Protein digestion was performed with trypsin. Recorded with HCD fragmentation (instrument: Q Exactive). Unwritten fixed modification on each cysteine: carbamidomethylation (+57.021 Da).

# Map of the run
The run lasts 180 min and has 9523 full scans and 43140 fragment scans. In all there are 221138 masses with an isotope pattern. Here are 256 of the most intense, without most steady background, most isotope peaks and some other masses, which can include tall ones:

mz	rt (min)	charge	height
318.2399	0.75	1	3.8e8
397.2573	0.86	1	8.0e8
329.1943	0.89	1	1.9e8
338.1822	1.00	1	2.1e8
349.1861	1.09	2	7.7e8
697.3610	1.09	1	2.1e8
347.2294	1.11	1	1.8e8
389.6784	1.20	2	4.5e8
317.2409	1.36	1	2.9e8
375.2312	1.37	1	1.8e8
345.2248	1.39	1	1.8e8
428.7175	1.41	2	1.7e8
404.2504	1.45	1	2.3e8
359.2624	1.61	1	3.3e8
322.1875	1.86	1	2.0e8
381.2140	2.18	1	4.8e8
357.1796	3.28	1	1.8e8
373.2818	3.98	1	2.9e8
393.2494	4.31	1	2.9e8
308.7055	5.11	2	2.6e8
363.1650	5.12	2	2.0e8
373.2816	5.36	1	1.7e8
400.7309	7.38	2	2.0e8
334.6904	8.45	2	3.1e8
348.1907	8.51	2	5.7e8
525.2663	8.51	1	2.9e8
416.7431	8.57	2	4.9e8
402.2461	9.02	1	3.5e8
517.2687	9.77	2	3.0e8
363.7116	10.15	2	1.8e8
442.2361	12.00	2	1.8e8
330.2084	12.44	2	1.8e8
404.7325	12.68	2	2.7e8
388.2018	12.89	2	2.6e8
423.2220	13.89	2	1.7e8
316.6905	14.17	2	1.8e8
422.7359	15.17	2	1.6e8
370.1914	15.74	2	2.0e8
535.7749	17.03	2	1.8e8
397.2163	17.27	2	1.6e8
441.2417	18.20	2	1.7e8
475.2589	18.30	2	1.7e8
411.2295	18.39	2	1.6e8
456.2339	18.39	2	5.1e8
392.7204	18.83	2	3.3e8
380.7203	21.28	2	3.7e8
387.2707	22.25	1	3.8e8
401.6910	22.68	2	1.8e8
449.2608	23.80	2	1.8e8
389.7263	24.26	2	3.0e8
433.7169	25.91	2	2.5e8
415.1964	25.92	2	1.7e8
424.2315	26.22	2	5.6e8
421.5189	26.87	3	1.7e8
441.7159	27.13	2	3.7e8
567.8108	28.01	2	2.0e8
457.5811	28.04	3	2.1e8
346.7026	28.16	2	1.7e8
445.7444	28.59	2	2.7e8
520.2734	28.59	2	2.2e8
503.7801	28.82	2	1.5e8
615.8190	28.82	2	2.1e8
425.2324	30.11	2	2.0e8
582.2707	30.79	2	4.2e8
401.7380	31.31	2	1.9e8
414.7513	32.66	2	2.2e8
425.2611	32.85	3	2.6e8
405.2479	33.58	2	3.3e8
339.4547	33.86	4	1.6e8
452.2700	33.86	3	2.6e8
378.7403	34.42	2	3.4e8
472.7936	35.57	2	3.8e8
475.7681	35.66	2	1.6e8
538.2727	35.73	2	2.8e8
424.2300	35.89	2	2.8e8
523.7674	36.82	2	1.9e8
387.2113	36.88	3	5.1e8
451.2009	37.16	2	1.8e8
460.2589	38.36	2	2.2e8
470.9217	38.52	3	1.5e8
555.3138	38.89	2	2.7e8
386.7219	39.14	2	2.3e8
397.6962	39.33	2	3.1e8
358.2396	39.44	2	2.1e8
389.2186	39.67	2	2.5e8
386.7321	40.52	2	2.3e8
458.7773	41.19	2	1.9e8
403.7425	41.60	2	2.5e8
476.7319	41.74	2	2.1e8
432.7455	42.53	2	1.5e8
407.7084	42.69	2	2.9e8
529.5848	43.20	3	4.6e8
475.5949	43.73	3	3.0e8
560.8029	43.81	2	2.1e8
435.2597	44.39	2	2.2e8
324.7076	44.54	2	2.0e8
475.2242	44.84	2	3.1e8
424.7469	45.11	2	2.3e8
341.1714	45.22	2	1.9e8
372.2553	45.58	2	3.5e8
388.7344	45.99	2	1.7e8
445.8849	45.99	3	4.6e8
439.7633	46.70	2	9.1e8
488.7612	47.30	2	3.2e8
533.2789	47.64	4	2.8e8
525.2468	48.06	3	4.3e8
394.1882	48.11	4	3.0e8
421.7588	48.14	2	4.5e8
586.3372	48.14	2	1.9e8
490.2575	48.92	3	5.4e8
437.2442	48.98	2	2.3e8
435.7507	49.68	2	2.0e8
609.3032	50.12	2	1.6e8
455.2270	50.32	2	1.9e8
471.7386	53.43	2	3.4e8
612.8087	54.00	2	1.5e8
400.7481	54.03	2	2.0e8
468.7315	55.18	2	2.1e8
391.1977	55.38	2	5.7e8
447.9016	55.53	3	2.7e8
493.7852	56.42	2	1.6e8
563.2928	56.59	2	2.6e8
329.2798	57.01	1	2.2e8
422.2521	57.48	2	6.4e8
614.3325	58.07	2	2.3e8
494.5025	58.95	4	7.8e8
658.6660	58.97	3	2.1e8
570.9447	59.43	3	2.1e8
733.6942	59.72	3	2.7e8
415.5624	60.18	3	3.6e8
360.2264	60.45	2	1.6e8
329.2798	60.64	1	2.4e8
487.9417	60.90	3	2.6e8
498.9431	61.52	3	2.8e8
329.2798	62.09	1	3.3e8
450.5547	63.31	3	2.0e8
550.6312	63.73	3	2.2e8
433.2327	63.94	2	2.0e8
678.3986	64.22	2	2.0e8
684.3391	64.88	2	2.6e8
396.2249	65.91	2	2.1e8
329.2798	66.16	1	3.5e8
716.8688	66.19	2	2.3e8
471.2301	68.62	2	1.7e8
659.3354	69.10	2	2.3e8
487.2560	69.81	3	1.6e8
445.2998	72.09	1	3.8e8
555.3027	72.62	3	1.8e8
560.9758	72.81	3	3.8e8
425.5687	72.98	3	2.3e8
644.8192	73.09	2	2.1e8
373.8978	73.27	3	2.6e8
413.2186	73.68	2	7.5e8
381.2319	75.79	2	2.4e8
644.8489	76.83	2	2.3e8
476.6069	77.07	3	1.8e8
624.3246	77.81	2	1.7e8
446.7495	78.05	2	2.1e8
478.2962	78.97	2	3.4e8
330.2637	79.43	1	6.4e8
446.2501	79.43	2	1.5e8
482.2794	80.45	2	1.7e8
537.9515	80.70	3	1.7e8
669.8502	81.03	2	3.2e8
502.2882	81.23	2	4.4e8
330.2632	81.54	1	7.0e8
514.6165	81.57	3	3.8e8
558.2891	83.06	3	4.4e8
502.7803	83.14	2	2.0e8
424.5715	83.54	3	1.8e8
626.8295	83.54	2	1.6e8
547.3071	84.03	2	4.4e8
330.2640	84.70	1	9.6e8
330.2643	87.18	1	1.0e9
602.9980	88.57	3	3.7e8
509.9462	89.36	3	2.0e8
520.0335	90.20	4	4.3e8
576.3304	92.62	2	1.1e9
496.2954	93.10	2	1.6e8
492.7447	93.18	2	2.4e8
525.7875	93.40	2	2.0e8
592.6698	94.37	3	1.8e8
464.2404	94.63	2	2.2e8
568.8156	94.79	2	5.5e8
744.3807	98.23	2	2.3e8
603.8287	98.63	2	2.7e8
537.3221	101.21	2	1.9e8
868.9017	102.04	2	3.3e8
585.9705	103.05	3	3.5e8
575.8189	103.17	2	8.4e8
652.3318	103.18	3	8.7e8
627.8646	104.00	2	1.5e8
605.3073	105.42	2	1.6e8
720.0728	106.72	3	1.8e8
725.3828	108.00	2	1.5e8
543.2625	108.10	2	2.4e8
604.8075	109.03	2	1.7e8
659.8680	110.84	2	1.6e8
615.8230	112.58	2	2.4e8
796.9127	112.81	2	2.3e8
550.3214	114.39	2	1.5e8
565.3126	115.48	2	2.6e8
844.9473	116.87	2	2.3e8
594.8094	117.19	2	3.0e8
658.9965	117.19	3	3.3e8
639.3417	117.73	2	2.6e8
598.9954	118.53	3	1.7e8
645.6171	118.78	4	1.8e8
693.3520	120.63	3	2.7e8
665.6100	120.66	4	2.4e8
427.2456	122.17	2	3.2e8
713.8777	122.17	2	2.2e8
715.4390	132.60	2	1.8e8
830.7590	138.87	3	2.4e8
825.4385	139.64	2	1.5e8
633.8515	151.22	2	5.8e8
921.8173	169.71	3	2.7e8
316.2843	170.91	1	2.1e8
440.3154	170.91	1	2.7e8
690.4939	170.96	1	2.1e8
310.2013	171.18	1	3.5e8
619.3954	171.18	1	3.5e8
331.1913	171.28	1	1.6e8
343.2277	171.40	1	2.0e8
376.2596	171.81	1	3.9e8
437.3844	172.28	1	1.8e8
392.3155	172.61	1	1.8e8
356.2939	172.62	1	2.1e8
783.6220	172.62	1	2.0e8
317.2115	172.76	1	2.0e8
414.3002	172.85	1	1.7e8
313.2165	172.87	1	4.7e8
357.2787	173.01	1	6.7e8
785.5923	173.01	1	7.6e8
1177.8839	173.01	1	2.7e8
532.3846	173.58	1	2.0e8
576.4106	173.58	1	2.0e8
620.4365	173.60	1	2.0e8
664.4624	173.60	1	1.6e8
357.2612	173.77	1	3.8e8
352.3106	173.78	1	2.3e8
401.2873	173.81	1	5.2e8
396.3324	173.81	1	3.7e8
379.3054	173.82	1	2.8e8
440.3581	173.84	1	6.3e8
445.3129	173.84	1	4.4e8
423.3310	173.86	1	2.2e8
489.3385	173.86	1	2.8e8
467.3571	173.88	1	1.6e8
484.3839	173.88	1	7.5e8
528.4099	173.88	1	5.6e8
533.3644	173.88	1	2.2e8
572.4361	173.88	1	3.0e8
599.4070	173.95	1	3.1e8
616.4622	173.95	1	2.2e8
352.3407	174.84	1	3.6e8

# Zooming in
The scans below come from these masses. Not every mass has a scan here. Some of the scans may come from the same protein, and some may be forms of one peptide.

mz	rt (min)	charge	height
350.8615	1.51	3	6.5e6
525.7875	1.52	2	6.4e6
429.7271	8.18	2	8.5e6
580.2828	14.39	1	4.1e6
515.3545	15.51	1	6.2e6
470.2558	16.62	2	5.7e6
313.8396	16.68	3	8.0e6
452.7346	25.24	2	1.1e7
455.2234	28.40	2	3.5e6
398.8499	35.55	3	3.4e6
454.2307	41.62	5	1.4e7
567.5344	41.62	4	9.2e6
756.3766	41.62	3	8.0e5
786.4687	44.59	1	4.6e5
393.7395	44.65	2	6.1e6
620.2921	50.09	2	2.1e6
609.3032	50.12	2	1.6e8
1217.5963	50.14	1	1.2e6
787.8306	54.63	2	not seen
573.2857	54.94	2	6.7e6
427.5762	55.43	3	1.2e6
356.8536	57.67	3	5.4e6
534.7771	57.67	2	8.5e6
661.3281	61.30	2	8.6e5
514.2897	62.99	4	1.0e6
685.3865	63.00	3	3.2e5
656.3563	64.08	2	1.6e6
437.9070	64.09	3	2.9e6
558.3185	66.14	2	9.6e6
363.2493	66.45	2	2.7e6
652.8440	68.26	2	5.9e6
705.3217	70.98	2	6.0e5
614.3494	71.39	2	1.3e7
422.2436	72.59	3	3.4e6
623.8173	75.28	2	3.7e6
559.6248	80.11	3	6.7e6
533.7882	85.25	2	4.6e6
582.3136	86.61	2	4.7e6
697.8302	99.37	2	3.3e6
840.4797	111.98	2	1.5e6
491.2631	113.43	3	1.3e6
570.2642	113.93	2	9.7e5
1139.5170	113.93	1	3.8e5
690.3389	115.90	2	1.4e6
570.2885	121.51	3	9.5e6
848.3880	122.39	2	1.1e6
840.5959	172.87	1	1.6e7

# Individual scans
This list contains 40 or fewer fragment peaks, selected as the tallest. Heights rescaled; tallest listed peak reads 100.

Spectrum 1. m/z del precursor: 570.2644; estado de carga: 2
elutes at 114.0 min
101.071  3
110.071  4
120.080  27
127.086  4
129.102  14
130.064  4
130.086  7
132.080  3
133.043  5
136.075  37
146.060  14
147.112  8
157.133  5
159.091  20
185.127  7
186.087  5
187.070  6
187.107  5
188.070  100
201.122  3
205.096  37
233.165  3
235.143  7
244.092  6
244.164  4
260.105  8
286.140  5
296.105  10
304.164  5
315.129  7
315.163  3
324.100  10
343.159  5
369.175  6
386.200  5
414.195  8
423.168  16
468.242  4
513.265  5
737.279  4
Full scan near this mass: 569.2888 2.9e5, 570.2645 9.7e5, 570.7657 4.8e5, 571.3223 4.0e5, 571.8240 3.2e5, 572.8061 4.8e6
Proposed sequence: AGGEVVCYVW - 0.90
Annotation: a2 at 101.071; Imm-C(cam) at 133.043; Imm-Y at 136.075; Imm-W at 159.091; b3 at 186.087; y1 at 205.096; internal-GGE at 244.092; internal-GEV at 286.140; y2 at 304.164; b4 at 315.129; internal-GGEV at 343.159; a5 at 386.200; b5 at 414.195; internal-VCY at 423.168; b6 at 513.265

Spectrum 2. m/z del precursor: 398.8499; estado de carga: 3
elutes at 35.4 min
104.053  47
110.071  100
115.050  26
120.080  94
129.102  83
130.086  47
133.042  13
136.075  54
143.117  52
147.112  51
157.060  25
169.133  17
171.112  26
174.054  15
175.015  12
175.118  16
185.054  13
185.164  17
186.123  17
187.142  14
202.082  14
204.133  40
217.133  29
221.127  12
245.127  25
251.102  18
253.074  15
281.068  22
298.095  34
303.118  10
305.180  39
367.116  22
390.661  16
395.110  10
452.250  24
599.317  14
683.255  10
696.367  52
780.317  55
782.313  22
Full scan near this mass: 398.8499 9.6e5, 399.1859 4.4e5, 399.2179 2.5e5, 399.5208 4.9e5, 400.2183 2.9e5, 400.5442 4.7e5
Proposed sequence: SNCHPFFTGK - 0.99
Annotation: Imm-H at 110.071; Imm-F at 120.080; y1-18 at 129.102; y1-17 at 130.086; Imm-C(cam) at 133.042; y1 at 147.112; b2-17 at 185.054; y2-18 at 186.123; b2 at 202.082; y2 at 204.133; y3 at 305.180; y4 at 452.250; y5 at 599.317; y6 at 696.367

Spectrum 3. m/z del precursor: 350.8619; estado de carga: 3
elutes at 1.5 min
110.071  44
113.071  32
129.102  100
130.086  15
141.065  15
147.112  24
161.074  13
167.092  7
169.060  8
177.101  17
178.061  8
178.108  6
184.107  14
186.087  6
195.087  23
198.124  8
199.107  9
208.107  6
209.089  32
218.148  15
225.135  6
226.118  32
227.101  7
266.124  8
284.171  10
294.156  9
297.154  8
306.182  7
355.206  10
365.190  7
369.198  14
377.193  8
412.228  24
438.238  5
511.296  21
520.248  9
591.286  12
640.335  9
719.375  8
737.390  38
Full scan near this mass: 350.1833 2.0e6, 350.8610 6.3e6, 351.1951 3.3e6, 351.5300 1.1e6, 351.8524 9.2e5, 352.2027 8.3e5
Proposed sequence: ANKPEVGHAK - 0.99
Annotation: Imm-H at 110.071; y1-18 at 129.102; y1-17 at 130.086; y1 at 147.112; b2-17 at 169.060; y3^2+ at 178.108; b2 at 186.087; y2 at 218.148; internal-GHA at 266.124; internal-VGH at 294.156; b3-17 at 297.154; y3 at 355.206; internal-VGHA at 365.190; y7^2+ at 369.198; y4 at 412.228; y5 at 511.296; internal-PEVGH at 520.248; internal-PEVGHA at 591.286; y6 at 640.335; y7-18 at 719.375; y7 at 737.390

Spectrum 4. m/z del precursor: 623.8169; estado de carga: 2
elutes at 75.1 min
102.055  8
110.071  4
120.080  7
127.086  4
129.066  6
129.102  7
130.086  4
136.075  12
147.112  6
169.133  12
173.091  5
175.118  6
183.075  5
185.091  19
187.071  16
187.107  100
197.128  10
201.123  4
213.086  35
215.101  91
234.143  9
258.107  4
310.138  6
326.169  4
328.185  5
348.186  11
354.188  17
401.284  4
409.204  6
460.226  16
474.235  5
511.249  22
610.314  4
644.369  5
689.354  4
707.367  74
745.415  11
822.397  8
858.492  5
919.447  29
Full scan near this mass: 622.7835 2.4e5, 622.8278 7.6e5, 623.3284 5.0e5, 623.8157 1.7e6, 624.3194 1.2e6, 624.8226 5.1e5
Proposed sequence: DVLPDPVYNSK - 0.99
Annotation: y1-18 at 129.102; y1-17 at 130.086; Imm-Y at 136.075; y1 at 147.112; internal-PV-28 at 169.133; internal-PD-28 at 185.091; a2 at 187.107; internal-PV at 197.128; internal-PD at 213.086; b2 at 215.101; y2 at 234.143; internal-PDP at 310.138; internal-LPD at 326.169; b3 at 328.185; y3 at 348.186; y6^2+ at 354.188; internal-PDPV at 409.204; y8^2+ at 460.226; internal-PVYN at 474.235; y4 at 511.249; y5 at 610.314; y6-18 at 689.354; y6 at 707.367; y7 at 822.397; y8 at 919.447

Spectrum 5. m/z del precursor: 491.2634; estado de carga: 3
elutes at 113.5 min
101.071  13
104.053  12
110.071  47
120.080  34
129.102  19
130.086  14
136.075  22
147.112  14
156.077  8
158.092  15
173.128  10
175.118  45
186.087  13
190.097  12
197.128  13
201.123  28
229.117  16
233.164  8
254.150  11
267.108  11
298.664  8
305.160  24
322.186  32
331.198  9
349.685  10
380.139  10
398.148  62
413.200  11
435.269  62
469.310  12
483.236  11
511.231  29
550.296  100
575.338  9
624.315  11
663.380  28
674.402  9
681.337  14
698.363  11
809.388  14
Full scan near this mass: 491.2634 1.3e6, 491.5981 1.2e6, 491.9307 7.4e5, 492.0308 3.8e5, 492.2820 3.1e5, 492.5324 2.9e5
Proposed sequence: no peptide assigned

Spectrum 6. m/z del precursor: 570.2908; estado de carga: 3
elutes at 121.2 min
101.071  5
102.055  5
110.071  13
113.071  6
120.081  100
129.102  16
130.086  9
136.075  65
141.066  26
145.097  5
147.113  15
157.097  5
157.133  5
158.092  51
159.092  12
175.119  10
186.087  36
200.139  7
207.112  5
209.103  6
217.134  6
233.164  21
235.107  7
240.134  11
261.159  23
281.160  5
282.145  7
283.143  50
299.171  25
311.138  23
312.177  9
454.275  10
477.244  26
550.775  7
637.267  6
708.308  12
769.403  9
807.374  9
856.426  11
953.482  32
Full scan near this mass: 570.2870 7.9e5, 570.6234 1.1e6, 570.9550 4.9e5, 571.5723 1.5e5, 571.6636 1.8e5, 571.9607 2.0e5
Proposed sequence: NALFYFPSWEHAVK - 0.99
Annotation: Imm-E at 102.055; Imm-H at 110.071; Imm-F at 120.081; y1-18 at 129.102; y1-17 at 130.086; Imm-Y at 136.075; y1 at 147.113; a2 at 158.092; Imm-W at 159.092; b2 at 186.087; internal-HA at 209.103; internal-LF-28 at 233.164; internal-LF at 261.159; b3-18 at 281.160; b3-17 at 282.145; internal-FY-28 at 283.143; b3 at 299.171; internal-FY at 311.138; y4 at 454.275; y8^2+ at 477.244; y9^2+ at 550.775; internal-PSWEH at 637.267; internal-PSWEHA at 708.308; y6 at 769.403; y7 at 856.426; y8 at 953.482

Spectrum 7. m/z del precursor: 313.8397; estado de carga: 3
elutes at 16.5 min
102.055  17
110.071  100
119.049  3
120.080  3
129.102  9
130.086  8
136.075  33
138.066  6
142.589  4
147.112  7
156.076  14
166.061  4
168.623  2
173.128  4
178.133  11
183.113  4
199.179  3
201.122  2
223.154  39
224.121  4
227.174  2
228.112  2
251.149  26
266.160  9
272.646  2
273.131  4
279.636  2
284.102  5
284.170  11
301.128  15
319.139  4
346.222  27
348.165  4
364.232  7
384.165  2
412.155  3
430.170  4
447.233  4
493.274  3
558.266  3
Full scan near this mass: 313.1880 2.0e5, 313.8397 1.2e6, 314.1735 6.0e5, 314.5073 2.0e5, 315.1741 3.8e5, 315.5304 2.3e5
Proposed sequence: HILEYHK - 0.98
Annotation: Imm-E at 102.055; Imm-H at 110.071; y1-18 at 129.102; y1-17 at 130.086; Imm-Y at 136.075; y2^2+ at 142.589; y1 at 147.112; internal-IL-28 at 199.179; a2 at 223.154; y3^2+ at 224.121; internal-IL at 227.174; b2 at 251.149; y2-18 at 266.160; internal-YH-28 at 273.131; y4-18^2+ at 279.636; y2 at 284.170; internal-YH at 301.128; b3-18 at 346.222; b3 at 364.232; internal-EYH at 430.170; y3 at 447.233; b4 at 493.274; y4-18 at 558.266

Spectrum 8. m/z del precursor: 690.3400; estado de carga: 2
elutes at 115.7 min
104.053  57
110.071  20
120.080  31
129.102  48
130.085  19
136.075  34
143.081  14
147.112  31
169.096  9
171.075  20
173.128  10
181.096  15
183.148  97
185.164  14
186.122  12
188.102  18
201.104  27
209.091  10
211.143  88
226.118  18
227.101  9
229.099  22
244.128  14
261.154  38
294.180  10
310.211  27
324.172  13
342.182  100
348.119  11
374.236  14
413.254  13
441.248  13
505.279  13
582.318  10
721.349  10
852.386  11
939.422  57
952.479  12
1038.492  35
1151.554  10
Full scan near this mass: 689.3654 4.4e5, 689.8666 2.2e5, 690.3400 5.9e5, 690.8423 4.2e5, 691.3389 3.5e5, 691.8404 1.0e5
Proposed sequence: MPLVSMTDMLNK - 0.99
Annotation: Imm-M at 104.053; y1-18 at 129.102; y1-17 at 130.085; y1 at 147.112; internal-PL-28 at 183.148; a2 at 201.104; internal-PL at 211.143; b2 at 229.099; y2-17 at 244.128; y2 at 261.154; internal-PLV at 310.211; b3-18 at 324.172; b3 at 342.182; internal-MTD at 348.119; y3 at 374.236; a4 at 413.254; b4 at 441.248; y4 at 505.279; y6 at 721.349; y7 at 852.386; y8 at 939.422; y9 at 1038.492

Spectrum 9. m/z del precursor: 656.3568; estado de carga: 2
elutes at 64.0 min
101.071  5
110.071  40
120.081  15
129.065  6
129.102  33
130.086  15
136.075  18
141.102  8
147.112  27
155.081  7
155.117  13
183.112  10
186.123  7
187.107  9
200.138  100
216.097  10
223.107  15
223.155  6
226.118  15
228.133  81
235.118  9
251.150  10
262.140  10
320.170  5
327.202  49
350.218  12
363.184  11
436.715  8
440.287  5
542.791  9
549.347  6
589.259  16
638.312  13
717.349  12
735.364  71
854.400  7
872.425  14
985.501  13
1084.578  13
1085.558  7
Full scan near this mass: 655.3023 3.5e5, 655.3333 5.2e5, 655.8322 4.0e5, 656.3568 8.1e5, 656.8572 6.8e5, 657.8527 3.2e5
Proposed sequence: NIVLHPGAFTDK - 0.99
Annotation: internal-GA-28 at 101.071; Imm-H at 110.071; Imm-F at 120.081; internal-GA at 129.065; y1-18 at 129.102; y1-17 at 130.086; y1 at 147.112; internal-PG at 155.081; a2 at 200.138; internal-LH-28 at 223.155; internal-PGA at 226.118; b2 at 228.133; internal-HP at 235.118; internal-LH at 251.150; y2 at 262.140; b3 at 327.202; internal-VLH at 350.218; y3 at 363.184; y8^2+ at 436.715; b4 at 440.287; y10^2+ at 542.791; internal-PGAFTD at 589.259; y6 at 638.312; y7-18 at 717.349; y7 at 735.364; y8 at 872.425; y9 at 985.501; y10 at 1084.578

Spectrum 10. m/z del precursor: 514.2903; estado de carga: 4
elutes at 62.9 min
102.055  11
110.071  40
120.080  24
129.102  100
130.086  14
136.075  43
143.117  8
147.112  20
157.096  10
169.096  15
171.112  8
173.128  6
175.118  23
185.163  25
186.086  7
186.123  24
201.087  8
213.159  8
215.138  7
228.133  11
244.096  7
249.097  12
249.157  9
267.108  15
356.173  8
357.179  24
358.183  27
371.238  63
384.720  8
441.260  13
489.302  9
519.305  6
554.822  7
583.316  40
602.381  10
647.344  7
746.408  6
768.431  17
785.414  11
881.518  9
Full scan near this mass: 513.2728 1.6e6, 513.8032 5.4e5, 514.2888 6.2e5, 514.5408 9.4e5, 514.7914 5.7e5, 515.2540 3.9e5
Proposed sequence: LVEHPAVAEAGVIGKPDPVR - 0.99
Annotation: Imm-E at 102.055; Imm-H at 110.071; internal-GV-28 at 129.102; internal-AV-28 at 143.117; internal-GV at 157.096; internal-PA at 169.096; internal-AV at 171.112; y1 at 175.118; a2 at 185.163; y3^2+ at 186.123; internal-AE at 201.087; b2 at 213.159; internal-AGV at 228.133; internal-EH-18 at 249.097; internal-EH at 267.108; y3 at 371.238; y7^2+ at 384.720; y8^2+ at 441.260; y10^2+ at 519.305; y11^2+ at 554.822; y5 at 583.316; b6 at 647.344; b7 at 746.408; y7 at 768.431; y8 at 881.518

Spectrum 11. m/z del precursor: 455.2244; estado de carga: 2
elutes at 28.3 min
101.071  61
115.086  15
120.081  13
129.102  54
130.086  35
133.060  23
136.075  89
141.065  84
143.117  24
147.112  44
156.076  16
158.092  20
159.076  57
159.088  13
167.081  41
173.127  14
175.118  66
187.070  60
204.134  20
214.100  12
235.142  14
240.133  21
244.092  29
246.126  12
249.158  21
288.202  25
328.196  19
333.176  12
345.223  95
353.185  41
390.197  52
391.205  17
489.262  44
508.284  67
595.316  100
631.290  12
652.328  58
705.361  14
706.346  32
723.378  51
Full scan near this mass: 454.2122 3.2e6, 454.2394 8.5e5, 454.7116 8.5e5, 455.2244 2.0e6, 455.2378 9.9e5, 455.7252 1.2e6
Proposed sequence: ADQSYGLR - 0.99
Annotation: Imm-Q at 101.071; Imm-Y at 136.075; y1-17 at 158.092; a2 at 159.076; y1 at 175.118; b2 at 187.070; internal-DQ at 244.092; y2 at 288.202; y3-17 at 328.196; y3 at 345.223; y6-18^2+ at 353.185; y4 at 508.284; y5 at 595.316; y6-18 at 705.361; y6-17 at 706.346; y6 at 723.378

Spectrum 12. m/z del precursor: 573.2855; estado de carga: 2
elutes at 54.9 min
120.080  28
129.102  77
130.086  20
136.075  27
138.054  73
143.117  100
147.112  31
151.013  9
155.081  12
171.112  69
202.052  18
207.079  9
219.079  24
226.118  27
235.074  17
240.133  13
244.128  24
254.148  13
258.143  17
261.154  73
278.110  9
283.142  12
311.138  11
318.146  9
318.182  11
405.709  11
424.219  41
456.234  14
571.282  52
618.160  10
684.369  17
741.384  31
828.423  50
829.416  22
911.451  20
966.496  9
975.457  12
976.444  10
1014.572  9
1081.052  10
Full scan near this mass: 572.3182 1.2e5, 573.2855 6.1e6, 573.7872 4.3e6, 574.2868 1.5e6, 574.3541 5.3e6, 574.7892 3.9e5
Proposed sequence: VAM[Oxidation]SGLFYNK - 0.99
Annotation: Imm-F at 120.080; y1-18 at 129.102; y1-17 at 130.086; Imm-Y at 136.075; a2 at 143.117; y1 at 147.112; b2 at 171.112; internal-M[Oxidation]S-28 at 207.079; internal-AM[Oxidation] at 219.079; internal-M[Oxidation]S at 235.074; internal-SGL-18 at 240.133; y2-17 at 244.128; b3-64 at 254.148; internal-SGL at 258.143; y2 at 261.154; internal-YN at 278.110; internal-FY-28 at 283.142; internal-FY at 311.138; b3 at 318.146; internal-GLF at 318.182; y7-18^2+ at 405.709; y3 at 424.219; y4 at 571.282; y5 at 684.369; y6 at 741.384; y7 at 828.423; y8 at 975.457

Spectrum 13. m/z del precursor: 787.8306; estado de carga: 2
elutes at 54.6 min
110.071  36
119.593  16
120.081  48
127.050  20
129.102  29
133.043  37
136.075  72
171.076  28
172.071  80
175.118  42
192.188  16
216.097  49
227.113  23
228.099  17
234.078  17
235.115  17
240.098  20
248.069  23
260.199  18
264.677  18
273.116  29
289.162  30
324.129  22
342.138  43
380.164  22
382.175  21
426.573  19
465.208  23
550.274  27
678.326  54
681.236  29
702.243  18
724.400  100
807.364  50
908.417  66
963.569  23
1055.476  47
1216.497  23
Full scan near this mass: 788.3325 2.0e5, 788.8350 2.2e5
Proposed sequence: GNTSCFTEQNFNR - 0.99
Annotation: Imm-F at 120.081; Imm-C(cam) at 133.043; b2 at 172.071; y1 at 175.118; internal-NT at 216.097; internal-SC at 248.069; b3 at 273.116; y2 at 289.162; b4-18 at 342.138; y4 at 550.274; y5 at 678.326; y6 at 807.364; y7 at 908.417; y8 at 1055.476

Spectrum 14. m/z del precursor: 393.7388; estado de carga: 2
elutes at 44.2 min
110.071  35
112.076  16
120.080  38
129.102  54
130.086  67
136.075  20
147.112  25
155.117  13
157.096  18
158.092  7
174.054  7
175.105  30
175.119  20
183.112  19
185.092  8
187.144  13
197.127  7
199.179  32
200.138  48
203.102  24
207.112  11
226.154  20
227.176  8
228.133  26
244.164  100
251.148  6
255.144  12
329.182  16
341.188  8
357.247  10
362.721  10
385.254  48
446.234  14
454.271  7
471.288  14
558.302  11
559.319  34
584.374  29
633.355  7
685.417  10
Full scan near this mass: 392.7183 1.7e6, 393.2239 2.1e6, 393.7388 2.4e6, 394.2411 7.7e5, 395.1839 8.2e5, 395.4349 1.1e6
Proposed sequence: TTINLPK - 0.99
Annotation: y1-18 at 129.102; y1-17 at 130.086; y1 at 147.112; a2 at 175.105; b2-18 at 185.092; b2 at 203.102; y2-18 at 226.154; y2 at 244.164; internal-TIN at 329.182; y3 at 357.247; y4 at 471.288; y5 at 584.374; y6 at 685.417

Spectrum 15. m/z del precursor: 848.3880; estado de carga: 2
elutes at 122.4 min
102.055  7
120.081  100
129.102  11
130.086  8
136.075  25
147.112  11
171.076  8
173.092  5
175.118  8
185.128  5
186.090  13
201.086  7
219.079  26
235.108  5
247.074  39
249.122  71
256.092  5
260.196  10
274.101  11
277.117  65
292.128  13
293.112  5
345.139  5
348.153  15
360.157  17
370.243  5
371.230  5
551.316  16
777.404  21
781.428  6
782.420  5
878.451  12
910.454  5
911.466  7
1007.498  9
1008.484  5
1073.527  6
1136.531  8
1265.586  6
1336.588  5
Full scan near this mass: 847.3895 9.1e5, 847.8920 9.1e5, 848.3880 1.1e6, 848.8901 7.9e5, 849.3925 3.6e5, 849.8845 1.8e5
Proposed sequence: DMLAEEETPNMFLR - 0.99
Annotation: Imm-E at 102.055; Imm-F at 120.081; y1 at 175.118; a2 at 219.079; b2 at 247.074; b3 at 360.157; y6 at 777.404; y7 at 878.451; y8 at 1007.498; y9 at 1136.531; y10 at 1265.586

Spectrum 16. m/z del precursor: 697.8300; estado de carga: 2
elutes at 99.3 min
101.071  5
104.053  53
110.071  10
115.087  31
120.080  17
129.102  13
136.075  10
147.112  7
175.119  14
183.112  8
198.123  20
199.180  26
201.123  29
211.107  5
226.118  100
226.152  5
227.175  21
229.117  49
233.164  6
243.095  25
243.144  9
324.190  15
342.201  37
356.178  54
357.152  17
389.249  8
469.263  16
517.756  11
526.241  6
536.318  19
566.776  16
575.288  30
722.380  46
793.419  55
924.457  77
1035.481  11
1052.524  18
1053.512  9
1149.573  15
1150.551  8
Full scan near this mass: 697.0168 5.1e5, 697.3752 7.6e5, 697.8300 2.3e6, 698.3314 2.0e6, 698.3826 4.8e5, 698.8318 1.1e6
Proposed sequence: GGMPQMAGEFTLR - 0.99
Annotation: Imm-Q at 101.071; Imm-M at 104.053; Imm-F at 120.080; y1 at 175.119; internal-PQ-28 at 198.123; internal-PQ at 226.118; y3 at 389.249; y9-18^2+ at 517.756; y4 at 536.318; y10-17^2+ at 566.776; y10^2+ at 575.288; y6 at 722.380; y7 at 793.419; y8 at 924.457; y9-17 at 1035.481; y9 at 1052.524; y10 at 1149.573

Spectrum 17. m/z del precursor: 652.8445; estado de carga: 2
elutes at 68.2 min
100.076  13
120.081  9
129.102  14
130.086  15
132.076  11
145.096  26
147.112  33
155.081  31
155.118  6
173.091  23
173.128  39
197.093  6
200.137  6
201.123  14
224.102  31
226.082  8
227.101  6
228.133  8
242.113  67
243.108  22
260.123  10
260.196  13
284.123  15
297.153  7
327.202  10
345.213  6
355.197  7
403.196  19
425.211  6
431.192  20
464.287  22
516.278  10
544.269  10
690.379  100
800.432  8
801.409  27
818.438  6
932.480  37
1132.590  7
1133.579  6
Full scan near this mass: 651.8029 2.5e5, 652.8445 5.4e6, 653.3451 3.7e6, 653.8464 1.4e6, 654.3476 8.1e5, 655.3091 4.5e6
Proposed sequence: unidentified

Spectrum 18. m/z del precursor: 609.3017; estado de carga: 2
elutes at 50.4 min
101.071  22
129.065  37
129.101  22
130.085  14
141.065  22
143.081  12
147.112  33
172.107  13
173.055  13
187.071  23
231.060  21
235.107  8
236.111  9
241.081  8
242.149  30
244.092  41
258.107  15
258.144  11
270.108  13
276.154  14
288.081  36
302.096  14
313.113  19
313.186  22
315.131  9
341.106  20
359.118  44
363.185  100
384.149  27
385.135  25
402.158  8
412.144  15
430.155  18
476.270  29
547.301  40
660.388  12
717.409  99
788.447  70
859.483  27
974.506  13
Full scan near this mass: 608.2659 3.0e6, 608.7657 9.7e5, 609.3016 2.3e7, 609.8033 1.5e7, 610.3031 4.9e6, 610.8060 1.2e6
Proposed sequence: AGDDAAGLAISEK - 0.99
Annotation: a2 at 101.071; b2 at 129.065; y1-18 at 129.101; y1-17 at 130.085; internal-AA at 143.081; y1 at 147.112; internal-GD at 173.055; internal-DA at 187.071; internal-DD at 231.060; internal-AGL at 242.149; b3 at 244.092; internal-DAA at 258.107; y2-18 at 258.144; y2 at 276.154; internal-GDD at 288.081; internal-DDA at 302.096; internal-AAGL at 313.186; internal-DAAG at 315.131; b4-18 at 341.106; b4 at 359.118; y3 at 363.185; a5 at 402.158; b5-18 at 412.144; b5 at 430.155; y4 at 476.270; y5 at 547.301; y6 at 660.388; y7 at 717.409; y8 at 788.447; y9 at 859.483; y10 at 974.506

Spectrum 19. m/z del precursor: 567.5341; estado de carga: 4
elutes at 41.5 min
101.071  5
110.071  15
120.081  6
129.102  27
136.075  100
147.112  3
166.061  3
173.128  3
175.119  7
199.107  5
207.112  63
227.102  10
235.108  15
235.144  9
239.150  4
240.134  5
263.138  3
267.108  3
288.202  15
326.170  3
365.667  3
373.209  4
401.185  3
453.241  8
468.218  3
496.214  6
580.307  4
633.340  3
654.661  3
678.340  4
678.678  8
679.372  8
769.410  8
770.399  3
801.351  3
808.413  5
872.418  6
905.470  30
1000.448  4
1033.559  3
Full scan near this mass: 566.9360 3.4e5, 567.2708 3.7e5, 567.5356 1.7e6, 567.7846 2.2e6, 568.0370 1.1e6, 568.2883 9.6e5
Proposed sequence: AYAGTEHPHAAQKPEVYELR - 0.99
Annotation: Imm-Q at 101.071; Imm-H at 110.071; Imm-Y at 136.075; y1 at 175.119; internal-PE-28 at 199.107; a2 at 207.112; internal-PE at 227.102; b2 at 235.108; internal-VY-28 at 235.144; internal-VY at 263.138; internal-EH at 267.108; y2 at 288.202; internal-PEV at 326.170; b7^2+ at 365.667; y7^2+ at 453.241; y4 at 580.307; internal-PHAAQK at 633.340; y17^3+ at 654.661; y18^3+ at 678.340; y18^3+ isotope at 678.678; y5 at 679.372; y13^2+ at 769.410; y6 at 808.413; y7 at 905.470; y8 at 1033.559

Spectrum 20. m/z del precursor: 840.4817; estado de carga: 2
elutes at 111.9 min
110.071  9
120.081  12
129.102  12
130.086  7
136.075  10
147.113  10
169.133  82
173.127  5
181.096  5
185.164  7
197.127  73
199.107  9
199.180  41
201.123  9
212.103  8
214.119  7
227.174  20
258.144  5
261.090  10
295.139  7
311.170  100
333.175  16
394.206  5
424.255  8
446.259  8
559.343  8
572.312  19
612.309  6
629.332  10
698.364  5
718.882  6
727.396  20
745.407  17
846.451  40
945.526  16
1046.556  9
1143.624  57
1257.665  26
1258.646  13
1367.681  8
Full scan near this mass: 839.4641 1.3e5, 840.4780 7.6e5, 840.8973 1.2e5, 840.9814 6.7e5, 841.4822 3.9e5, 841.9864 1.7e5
Proposed sequence: IIPVNPTVSGE[Methyl]ILGEK - 0.40 or other - 0.60
Annotation: y1-18 at 129.102; y1-17 at 130.086; y1 at 147.113; internal-PV-28 at 169.133; internal-TV-28 at 173.127; internal-PT-18 at 181.096; internal-PV at 197.127; internal-PT at 199.107; a2 at 199.180; internal-TV at 201.123; internal-NP at 212.103; internal-VN at 214.119; b2 at 227.174; y2-18 at 258.144; internal-PVN at 311.170; y3 at 333.175; internal-IPVN at 424.255; y4 at 446.259; y5 at 559.343; y11^2+ at 572.312; y12^2+ at 629.332; y14-17^2+ at 718.882; y14^2+ at 727.396; y8 at 846.451; y9 at 945.526; y10 at 1046.556; y11 at 1143.624; y12 at 1257.665

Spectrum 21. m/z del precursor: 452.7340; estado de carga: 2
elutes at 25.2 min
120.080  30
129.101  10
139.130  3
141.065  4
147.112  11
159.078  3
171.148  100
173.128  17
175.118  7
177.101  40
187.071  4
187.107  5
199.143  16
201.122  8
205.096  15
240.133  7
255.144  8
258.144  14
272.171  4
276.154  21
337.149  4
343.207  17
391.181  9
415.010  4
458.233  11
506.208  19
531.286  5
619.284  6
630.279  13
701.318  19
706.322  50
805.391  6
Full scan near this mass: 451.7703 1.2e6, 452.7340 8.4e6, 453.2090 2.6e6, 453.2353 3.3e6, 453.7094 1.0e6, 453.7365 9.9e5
Proposed sequence: VVSIDDEK - 0.99
Annotation: y1-18 at 129.101; y1 at 147.112; a2 at 171.148; internal-SI-28 at 173.128; internal-VS at 187.107; b2 at 199.143; internal-SI at 201.122; y2-18 at 258.144; y2 at 276.154; y3 at 391.181; y4 at 506.208; y5 at 619.284; y6 at 706.322; y7 at 805.391

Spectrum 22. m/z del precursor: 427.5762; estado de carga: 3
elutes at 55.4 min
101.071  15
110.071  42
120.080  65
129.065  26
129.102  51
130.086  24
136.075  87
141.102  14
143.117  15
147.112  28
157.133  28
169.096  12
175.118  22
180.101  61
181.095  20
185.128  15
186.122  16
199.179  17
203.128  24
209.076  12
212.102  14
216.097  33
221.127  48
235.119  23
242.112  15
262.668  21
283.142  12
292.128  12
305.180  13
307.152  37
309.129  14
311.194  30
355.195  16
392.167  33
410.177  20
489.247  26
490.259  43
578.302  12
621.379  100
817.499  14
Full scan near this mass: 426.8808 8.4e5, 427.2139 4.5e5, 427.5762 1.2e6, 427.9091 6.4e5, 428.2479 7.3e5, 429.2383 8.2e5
Proposed sequence: TNAILM[Oxidation]PHVIR - 0.90
Annotation: Imm-H at 110.071; y1 at 175.118; b2 at 216.097; y4^2+ at 262.668; y5^2+ at 311.194; y5 at 621.379; y7-64 at 817.499

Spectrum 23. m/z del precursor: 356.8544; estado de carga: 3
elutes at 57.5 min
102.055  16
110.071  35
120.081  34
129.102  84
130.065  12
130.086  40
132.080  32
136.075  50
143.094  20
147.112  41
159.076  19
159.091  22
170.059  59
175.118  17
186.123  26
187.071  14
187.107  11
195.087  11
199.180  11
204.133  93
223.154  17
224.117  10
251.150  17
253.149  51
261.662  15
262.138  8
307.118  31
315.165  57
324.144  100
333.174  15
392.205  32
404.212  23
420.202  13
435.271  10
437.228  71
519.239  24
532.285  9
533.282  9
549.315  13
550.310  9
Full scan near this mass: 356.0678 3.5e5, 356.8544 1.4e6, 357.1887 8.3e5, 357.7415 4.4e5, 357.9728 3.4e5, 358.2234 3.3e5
Proposed sequence: WHIIDAEGK - 0.99
Annotation: Imm-E at 102.055; Imm-H at 110.071; y1-18 at 129.102; y1-17 at 130.086; y1 at 147.112; internal-DA-28 at 159.076; Imm-W at 159.091; y2-18 at 186.123; internal-DA at 187.071; y2-17 at 187.107; y2 at 204.133; internal-HI-28 at 223.154; internal-HI at 251.150; y3-18 at 315.165; b2 at 324.144; y3 at 333.174; y4 at 404.212; b3 at 437.228; y5 at 519.239; b4 at 550.310

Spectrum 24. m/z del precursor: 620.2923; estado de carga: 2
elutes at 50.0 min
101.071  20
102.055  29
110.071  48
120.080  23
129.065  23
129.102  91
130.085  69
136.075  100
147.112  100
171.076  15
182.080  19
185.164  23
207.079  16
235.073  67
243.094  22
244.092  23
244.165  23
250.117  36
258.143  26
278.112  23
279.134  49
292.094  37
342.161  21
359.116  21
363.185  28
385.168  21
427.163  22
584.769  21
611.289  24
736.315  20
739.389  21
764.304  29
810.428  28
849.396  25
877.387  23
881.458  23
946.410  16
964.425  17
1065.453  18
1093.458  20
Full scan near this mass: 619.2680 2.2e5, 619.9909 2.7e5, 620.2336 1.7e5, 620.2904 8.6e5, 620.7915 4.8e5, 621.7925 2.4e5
Proposed sequence: no confident match

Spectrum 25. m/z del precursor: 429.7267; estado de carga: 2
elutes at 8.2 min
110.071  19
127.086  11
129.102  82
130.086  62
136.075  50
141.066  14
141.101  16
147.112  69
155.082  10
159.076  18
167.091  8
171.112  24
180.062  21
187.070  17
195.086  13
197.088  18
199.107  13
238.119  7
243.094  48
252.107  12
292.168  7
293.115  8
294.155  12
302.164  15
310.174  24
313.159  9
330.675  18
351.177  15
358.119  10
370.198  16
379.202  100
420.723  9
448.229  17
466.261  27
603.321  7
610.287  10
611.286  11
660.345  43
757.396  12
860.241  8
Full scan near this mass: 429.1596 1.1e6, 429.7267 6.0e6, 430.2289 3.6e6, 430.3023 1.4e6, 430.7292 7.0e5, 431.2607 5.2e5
Proposed sequence: TPGHGVYK - 0.99
Annotation: Imm-H at 110.071; internal-PG-28 at 127.086; y1-18 at 129.102; y1-17 at 130.086; Imm-Y at 136.075; y1 at 147.112; internal-PG at 155.082; internal-GH-28 at 167.091; a2 at 171.112; internal-GH at 195.086; b2 at 199.107; b3-18 at 238.119; internal-GHG at 252.107; internal-HGV at 294.155; y5^2+ at 302.164; y2 at 310.174; y6^2+ at 330.675; internal-GHGV at 351.177; y7^2+ at 379.202; precursor-18^2+ at 420.723; internal-PGHGV at 448.229; y4 at 466.261; y5 at 603.321; internal-PGHGVY at 611.286; y6 at 660.345; y7 at 757.396

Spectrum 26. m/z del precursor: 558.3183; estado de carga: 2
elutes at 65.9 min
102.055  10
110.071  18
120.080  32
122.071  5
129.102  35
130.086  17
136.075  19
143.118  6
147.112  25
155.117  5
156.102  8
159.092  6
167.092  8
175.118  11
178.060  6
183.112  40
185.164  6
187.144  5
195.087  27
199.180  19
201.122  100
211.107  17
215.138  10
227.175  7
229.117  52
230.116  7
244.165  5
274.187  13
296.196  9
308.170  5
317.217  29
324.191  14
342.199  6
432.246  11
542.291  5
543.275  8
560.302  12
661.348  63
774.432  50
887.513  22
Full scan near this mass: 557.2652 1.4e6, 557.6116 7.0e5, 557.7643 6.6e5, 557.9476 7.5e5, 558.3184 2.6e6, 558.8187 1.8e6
Proposed sequence: EVILTQDGLK - 0.99
Annotation: a1 at 102.055; y1-18 at 129.102; y1-17 at 130.086; y1 at 147.112; internal-LT-28 at 187.144; internal-IL-28 at 199.180; a2 at 201.122; b2-18 at 211.107; internal-LT at 215.138; internal-IL at 227.175; b2 at 229.117; y3 at 317.217; b3-18 at 324.191; b3 at 342.199; y4 at 432.246; y5-18 at 542.291; y5-17 at 543.275; y5 at 560.302; y6 at 661.348; y7 at 774.432; y8 at 887.513

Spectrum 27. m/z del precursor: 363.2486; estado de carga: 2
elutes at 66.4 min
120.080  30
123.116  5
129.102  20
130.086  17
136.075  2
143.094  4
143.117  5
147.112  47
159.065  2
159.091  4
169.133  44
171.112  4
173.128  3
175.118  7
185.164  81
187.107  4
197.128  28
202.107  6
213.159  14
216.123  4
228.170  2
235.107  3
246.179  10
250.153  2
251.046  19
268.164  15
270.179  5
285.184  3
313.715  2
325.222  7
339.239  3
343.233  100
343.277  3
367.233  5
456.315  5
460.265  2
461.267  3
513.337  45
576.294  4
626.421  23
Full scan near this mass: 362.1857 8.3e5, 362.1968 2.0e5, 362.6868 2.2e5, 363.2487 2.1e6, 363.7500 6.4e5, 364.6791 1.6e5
Proposed sequence: VLGLPVK - 0.99
Annotation: y1-18 at 129.102; y1-17 at 130.086; internal-LG-28 at 143.117; y1 at 147.112; internal-PV-28 at 169.133; internal-LG at 171.112; a2 at 185.164; internal-PV at 197.128; b2 at 213.159; y2-18 at 228.170; y2 at 246.179; internal-GLP at 268.164; b3 at 270.179; y6^2+ at 313.715; y3-18 at 325.222; y3 at 343.233; internal-GLPV at 367.233; y4 at 456.315; y5 at 513.337; y6 at 626.421

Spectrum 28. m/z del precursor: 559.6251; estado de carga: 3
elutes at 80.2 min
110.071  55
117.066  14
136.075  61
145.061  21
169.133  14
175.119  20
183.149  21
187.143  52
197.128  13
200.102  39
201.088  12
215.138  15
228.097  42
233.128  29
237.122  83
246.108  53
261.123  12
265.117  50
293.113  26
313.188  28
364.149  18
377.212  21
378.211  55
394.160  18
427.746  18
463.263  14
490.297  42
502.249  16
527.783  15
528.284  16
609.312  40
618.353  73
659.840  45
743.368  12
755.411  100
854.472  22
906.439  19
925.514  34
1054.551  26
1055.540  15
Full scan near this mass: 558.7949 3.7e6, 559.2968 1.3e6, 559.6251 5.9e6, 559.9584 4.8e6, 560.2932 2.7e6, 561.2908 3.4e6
Proposed sequence: SGTLTYEAVHQLTTR - 0.99
Annotation: Imm-H at 110.071; a2 at 117.066; Imm-Y at 136.075; b2 at 145.061; y1 at 175.119; internal-TL-28 at 187.143; internal-TL-18 at 197.128; internal-EA at 201.088; internal-TL at 215.138; b3-18 at 228.097; internal-TY-28 at 237.122; b3 at 246.108; internal-TY at 265.117; internal-YE at 293.113; internal-YEA at 364.149; y3 at 377.212; y6^2+ at 378.211; internal-TYE at 394.160; y7^2+ at 427.746; y8^2+ at 463.263; y4 at 490.297; y9^2+ at 527.783; y9^2+ isotope at 528.284; y10^2+ at 609.312; y5 at 618.353; y11^2+ at 659.840; b14-17^2+ at 743.368; y6 at 755.411; y7 at 854.472; y8 at 925.514; y9 at 1054.551

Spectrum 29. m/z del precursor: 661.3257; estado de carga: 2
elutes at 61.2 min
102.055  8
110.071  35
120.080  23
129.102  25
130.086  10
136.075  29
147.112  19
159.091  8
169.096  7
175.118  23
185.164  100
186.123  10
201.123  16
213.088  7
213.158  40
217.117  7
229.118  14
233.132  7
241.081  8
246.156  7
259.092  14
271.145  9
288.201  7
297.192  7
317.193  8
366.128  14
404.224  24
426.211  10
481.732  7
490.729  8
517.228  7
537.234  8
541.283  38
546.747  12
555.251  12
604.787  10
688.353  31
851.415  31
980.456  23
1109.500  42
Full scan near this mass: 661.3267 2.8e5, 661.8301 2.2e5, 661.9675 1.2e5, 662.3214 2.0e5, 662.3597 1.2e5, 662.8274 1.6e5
Proposed sequence: LVEEYFHSAAR - 0.99
Annotation: Imm-E at 102.055; Imm-H at 110.071; Imm-F at 120.080; Imm-Y at 136.075; y1 at 175.118; a2 at 185.164; internal-VE-28 at 201.123; b2 at 213.158; internal-VE at 229.118; internal-EE-18 at 241.081; y2 at 246.156; internal-EE at 259.092; y5^2+ at 271.145; y3 at 317.193; y4 at 404.224; y7^2+ at 426.211; y8-18^2+ at 481.732; y8^2+ at 490.729; y5 at 541.283; y9^2+ at 555.251; y10^2+ at 604.787; y6 at 688.353; y7 at 851.415; y8 at 980.456; y9 at 1109.500

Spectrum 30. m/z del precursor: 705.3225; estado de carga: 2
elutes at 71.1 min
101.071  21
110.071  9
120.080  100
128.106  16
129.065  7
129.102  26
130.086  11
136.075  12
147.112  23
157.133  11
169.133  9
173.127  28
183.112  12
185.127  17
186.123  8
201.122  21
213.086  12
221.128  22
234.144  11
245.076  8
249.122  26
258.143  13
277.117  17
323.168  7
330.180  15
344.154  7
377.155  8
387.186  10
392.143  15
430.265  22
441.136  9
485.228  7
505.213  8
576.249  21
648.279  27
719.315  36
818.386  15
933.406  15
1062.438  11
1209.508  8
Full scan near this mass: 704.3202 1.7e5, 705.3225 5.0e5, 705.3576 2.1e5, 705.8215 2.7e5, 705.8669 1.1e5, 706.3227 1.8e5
Proposed sequence: VTFEDVAGADEEK - 0.99
Annotation: internal-AG-28 at 101.071; Imm-F at 120.080; internal-AG at 129.065; y1-18 at 129.102; y1-17 at 130.086; y1 at 147.112; a2 at 173.127; b2-18 at 183.112; b2 at 201.122; internal-TF-28 at 221.128; internal-ED at 245.076; internal-TF at 249.122; y2-18 at 258.143; internal-FE at 277.117; b3-18 at 330.180; y3-18 at 387.186; internal-FED at 392.143; y6 at 648.279; y7 at 719.315; y8 at 818.386; y9 at 933.406; y10 at 1062.438; y11 at 1209.508

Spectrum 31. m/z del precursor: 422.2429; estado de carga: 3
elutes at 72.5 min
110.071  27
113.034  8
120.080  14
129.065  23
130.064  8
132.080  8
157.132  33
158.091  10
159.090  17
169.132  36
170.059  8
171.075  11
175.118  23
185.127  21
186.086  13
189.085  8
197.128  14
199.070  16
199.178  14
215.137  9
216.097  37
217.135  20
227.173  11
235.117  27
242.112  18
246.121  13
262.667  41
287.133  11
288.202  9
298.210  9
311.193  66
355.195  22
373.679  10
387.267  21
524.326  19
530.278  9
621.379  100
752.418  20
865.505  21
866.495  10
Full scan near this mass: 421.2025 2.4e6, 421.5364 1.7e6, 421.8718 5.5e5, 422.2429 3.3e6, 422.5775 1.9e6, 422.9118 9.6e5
Compared with scan 22, the neutral mass is about 16.00 Da lighter. The peaks in common include that scan's b2, y1, y4^2+, y5 and y5^2+.
Proposed sequence: TNAILMPHVIR - 0.99
Annotation: Imm-H at 110.071; internal-AI-28 at 157.132; y1-17 at 158.091; y1 at 175.118; internal-AI at 185.127; internal-NA at 186.086; b2-17 at 199.070; internal-IL-28 at 199.178; b2 at 216.097; internal-IL at 227.173; internal-PH at 235.117; y4^2+ at 262.667; b3 at 287.133; y2 at 288.202; internal-AIL at 298.210; y5^2+ at 311.193; y3 at 387.267; y4 at 524.326; y5 at 621.379; y6 at 752.418; y7 at 865.505

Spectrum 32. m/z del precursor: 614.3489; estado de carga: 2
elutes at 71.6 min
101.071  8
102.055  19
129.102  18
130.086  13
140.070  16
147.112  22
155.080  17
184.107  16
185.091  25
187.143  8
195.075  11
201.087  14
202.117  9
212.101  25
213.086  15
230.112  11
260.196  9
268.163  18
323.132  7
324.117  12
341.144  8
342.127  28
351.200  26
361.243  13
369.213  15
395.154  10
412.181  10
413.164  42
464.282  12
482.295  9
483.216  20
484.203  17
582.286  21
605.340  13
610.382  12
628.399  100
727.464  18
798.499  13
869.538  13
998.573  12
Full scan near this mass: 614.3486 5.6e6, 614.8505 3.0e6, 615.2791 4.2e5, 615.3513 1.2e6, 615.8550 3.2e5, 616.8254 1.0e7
Proposed sequence: QTEAAVPGLTIK - 0.99
Annotation: a1 at 101.071; Imm-E at 102.055; y1-18 at 129.102; y1-17 at 130.086; y1 at 147.112; internal-PG at 155.080; internal-EA at 201.087; a2 at 202.117; b2-18 at 212.101; b2-17 at 213.086; b2 at 230.112; y2 at 260.196; internal-AVP at 268.163; b3-18 at 341.144; b3-17 at 342.127; y3 at 361.243; internal-PGLT at 369.213; b4-18 at 412.181; b4-17 at 413.164; internal-PGLTI at 482.295; b5-18 at 483.216; b5-17 at 484.203; b6-18 at 582.286; precursor-18^2+ at 605.340; y6-18 at 610.382; y6 at 628.399; y7 at 727.464; y8 at 798.499; y9 at 869.538; y10 at 998.573

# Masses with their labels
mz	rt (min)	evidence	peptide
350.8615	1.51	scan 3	ANKPEVGHAK
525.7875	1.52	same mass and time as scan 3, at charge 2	ANKPEVGHAK
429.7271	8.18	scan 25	TPGHGVYK
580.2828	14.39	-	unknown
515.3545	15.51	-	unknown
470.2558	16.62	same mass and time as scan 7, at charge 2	HILEYHK
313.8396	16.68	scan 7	HILEYHK
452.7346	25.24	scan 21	VVSIDDEK
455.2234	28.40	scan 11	ADQSYGLR
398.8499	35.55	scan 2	SNCHPFFTGK
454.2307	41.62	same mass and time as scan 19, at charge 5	AYAGTEHPHAAQKPEVYELR
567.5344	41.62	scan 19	AYAGTEHPHAAQKPEVYELR
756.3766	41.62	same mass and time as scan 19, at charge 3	AYAGTEHPHAAQKPEVYELR
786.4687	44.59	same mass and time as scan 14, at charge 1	TTINLPK
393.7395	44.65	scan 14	TTINLPK
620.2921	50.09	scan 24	unknown
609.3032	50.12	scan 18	AGDDAAGLAISEK
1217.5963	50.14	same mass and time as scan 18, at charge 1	AGDDAAGLAISEK
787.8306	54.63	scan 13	GNTSCFTEQNFNR
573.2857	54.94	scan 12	VAM[Oxidation]SGLFYNK
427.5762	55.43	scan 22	TNAILM[Oxidation]PHVIR
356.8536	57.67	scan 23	WHIIDAEGK
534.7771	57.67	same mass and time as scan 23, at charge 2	WHIIDAEGK
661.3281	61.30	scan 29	LVEEYFHSAAR
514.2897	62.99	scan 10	LVEHPAVAEAGVIGKPDPVR
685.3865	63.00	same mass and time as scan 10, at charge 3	LVEHPAVAEAGVIGKPDPVR
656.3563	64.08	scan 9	NIVLHPGAFTDK
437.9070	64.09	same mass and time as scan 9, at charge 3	NIVLHPGAFTDK
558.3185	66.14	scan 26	EVILTQDGLK
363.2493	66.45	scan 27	VLGLPVK
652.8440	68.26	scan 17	unknown
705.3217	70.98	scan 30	VTFEDVAGADEEK
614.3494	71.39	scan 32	QTEAAVPGLTIK
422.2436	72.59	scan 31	TNAILMPHVIR
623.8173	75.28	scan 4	DVLPDPVYNSK
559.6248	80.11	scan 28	SGTLTYEAVHQLTTR
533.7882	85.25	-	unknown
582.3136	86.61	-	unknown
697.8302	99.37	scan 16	GGMPQMAGEFTLR
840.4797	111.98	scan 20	IIPVNPTVSGE[Methyl]ILGEK (only a guess)
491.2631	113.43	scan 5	unknown
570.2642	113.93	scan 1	AGGEVVCYVW
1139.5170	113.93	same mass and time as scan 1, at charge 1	AGGEVVCYVW
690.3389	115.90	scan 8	MPLVSMTDMLNK
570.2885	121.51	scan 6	NALFYFPSWEHAVK
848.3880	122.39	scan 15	DMLAEEETPNMFLR
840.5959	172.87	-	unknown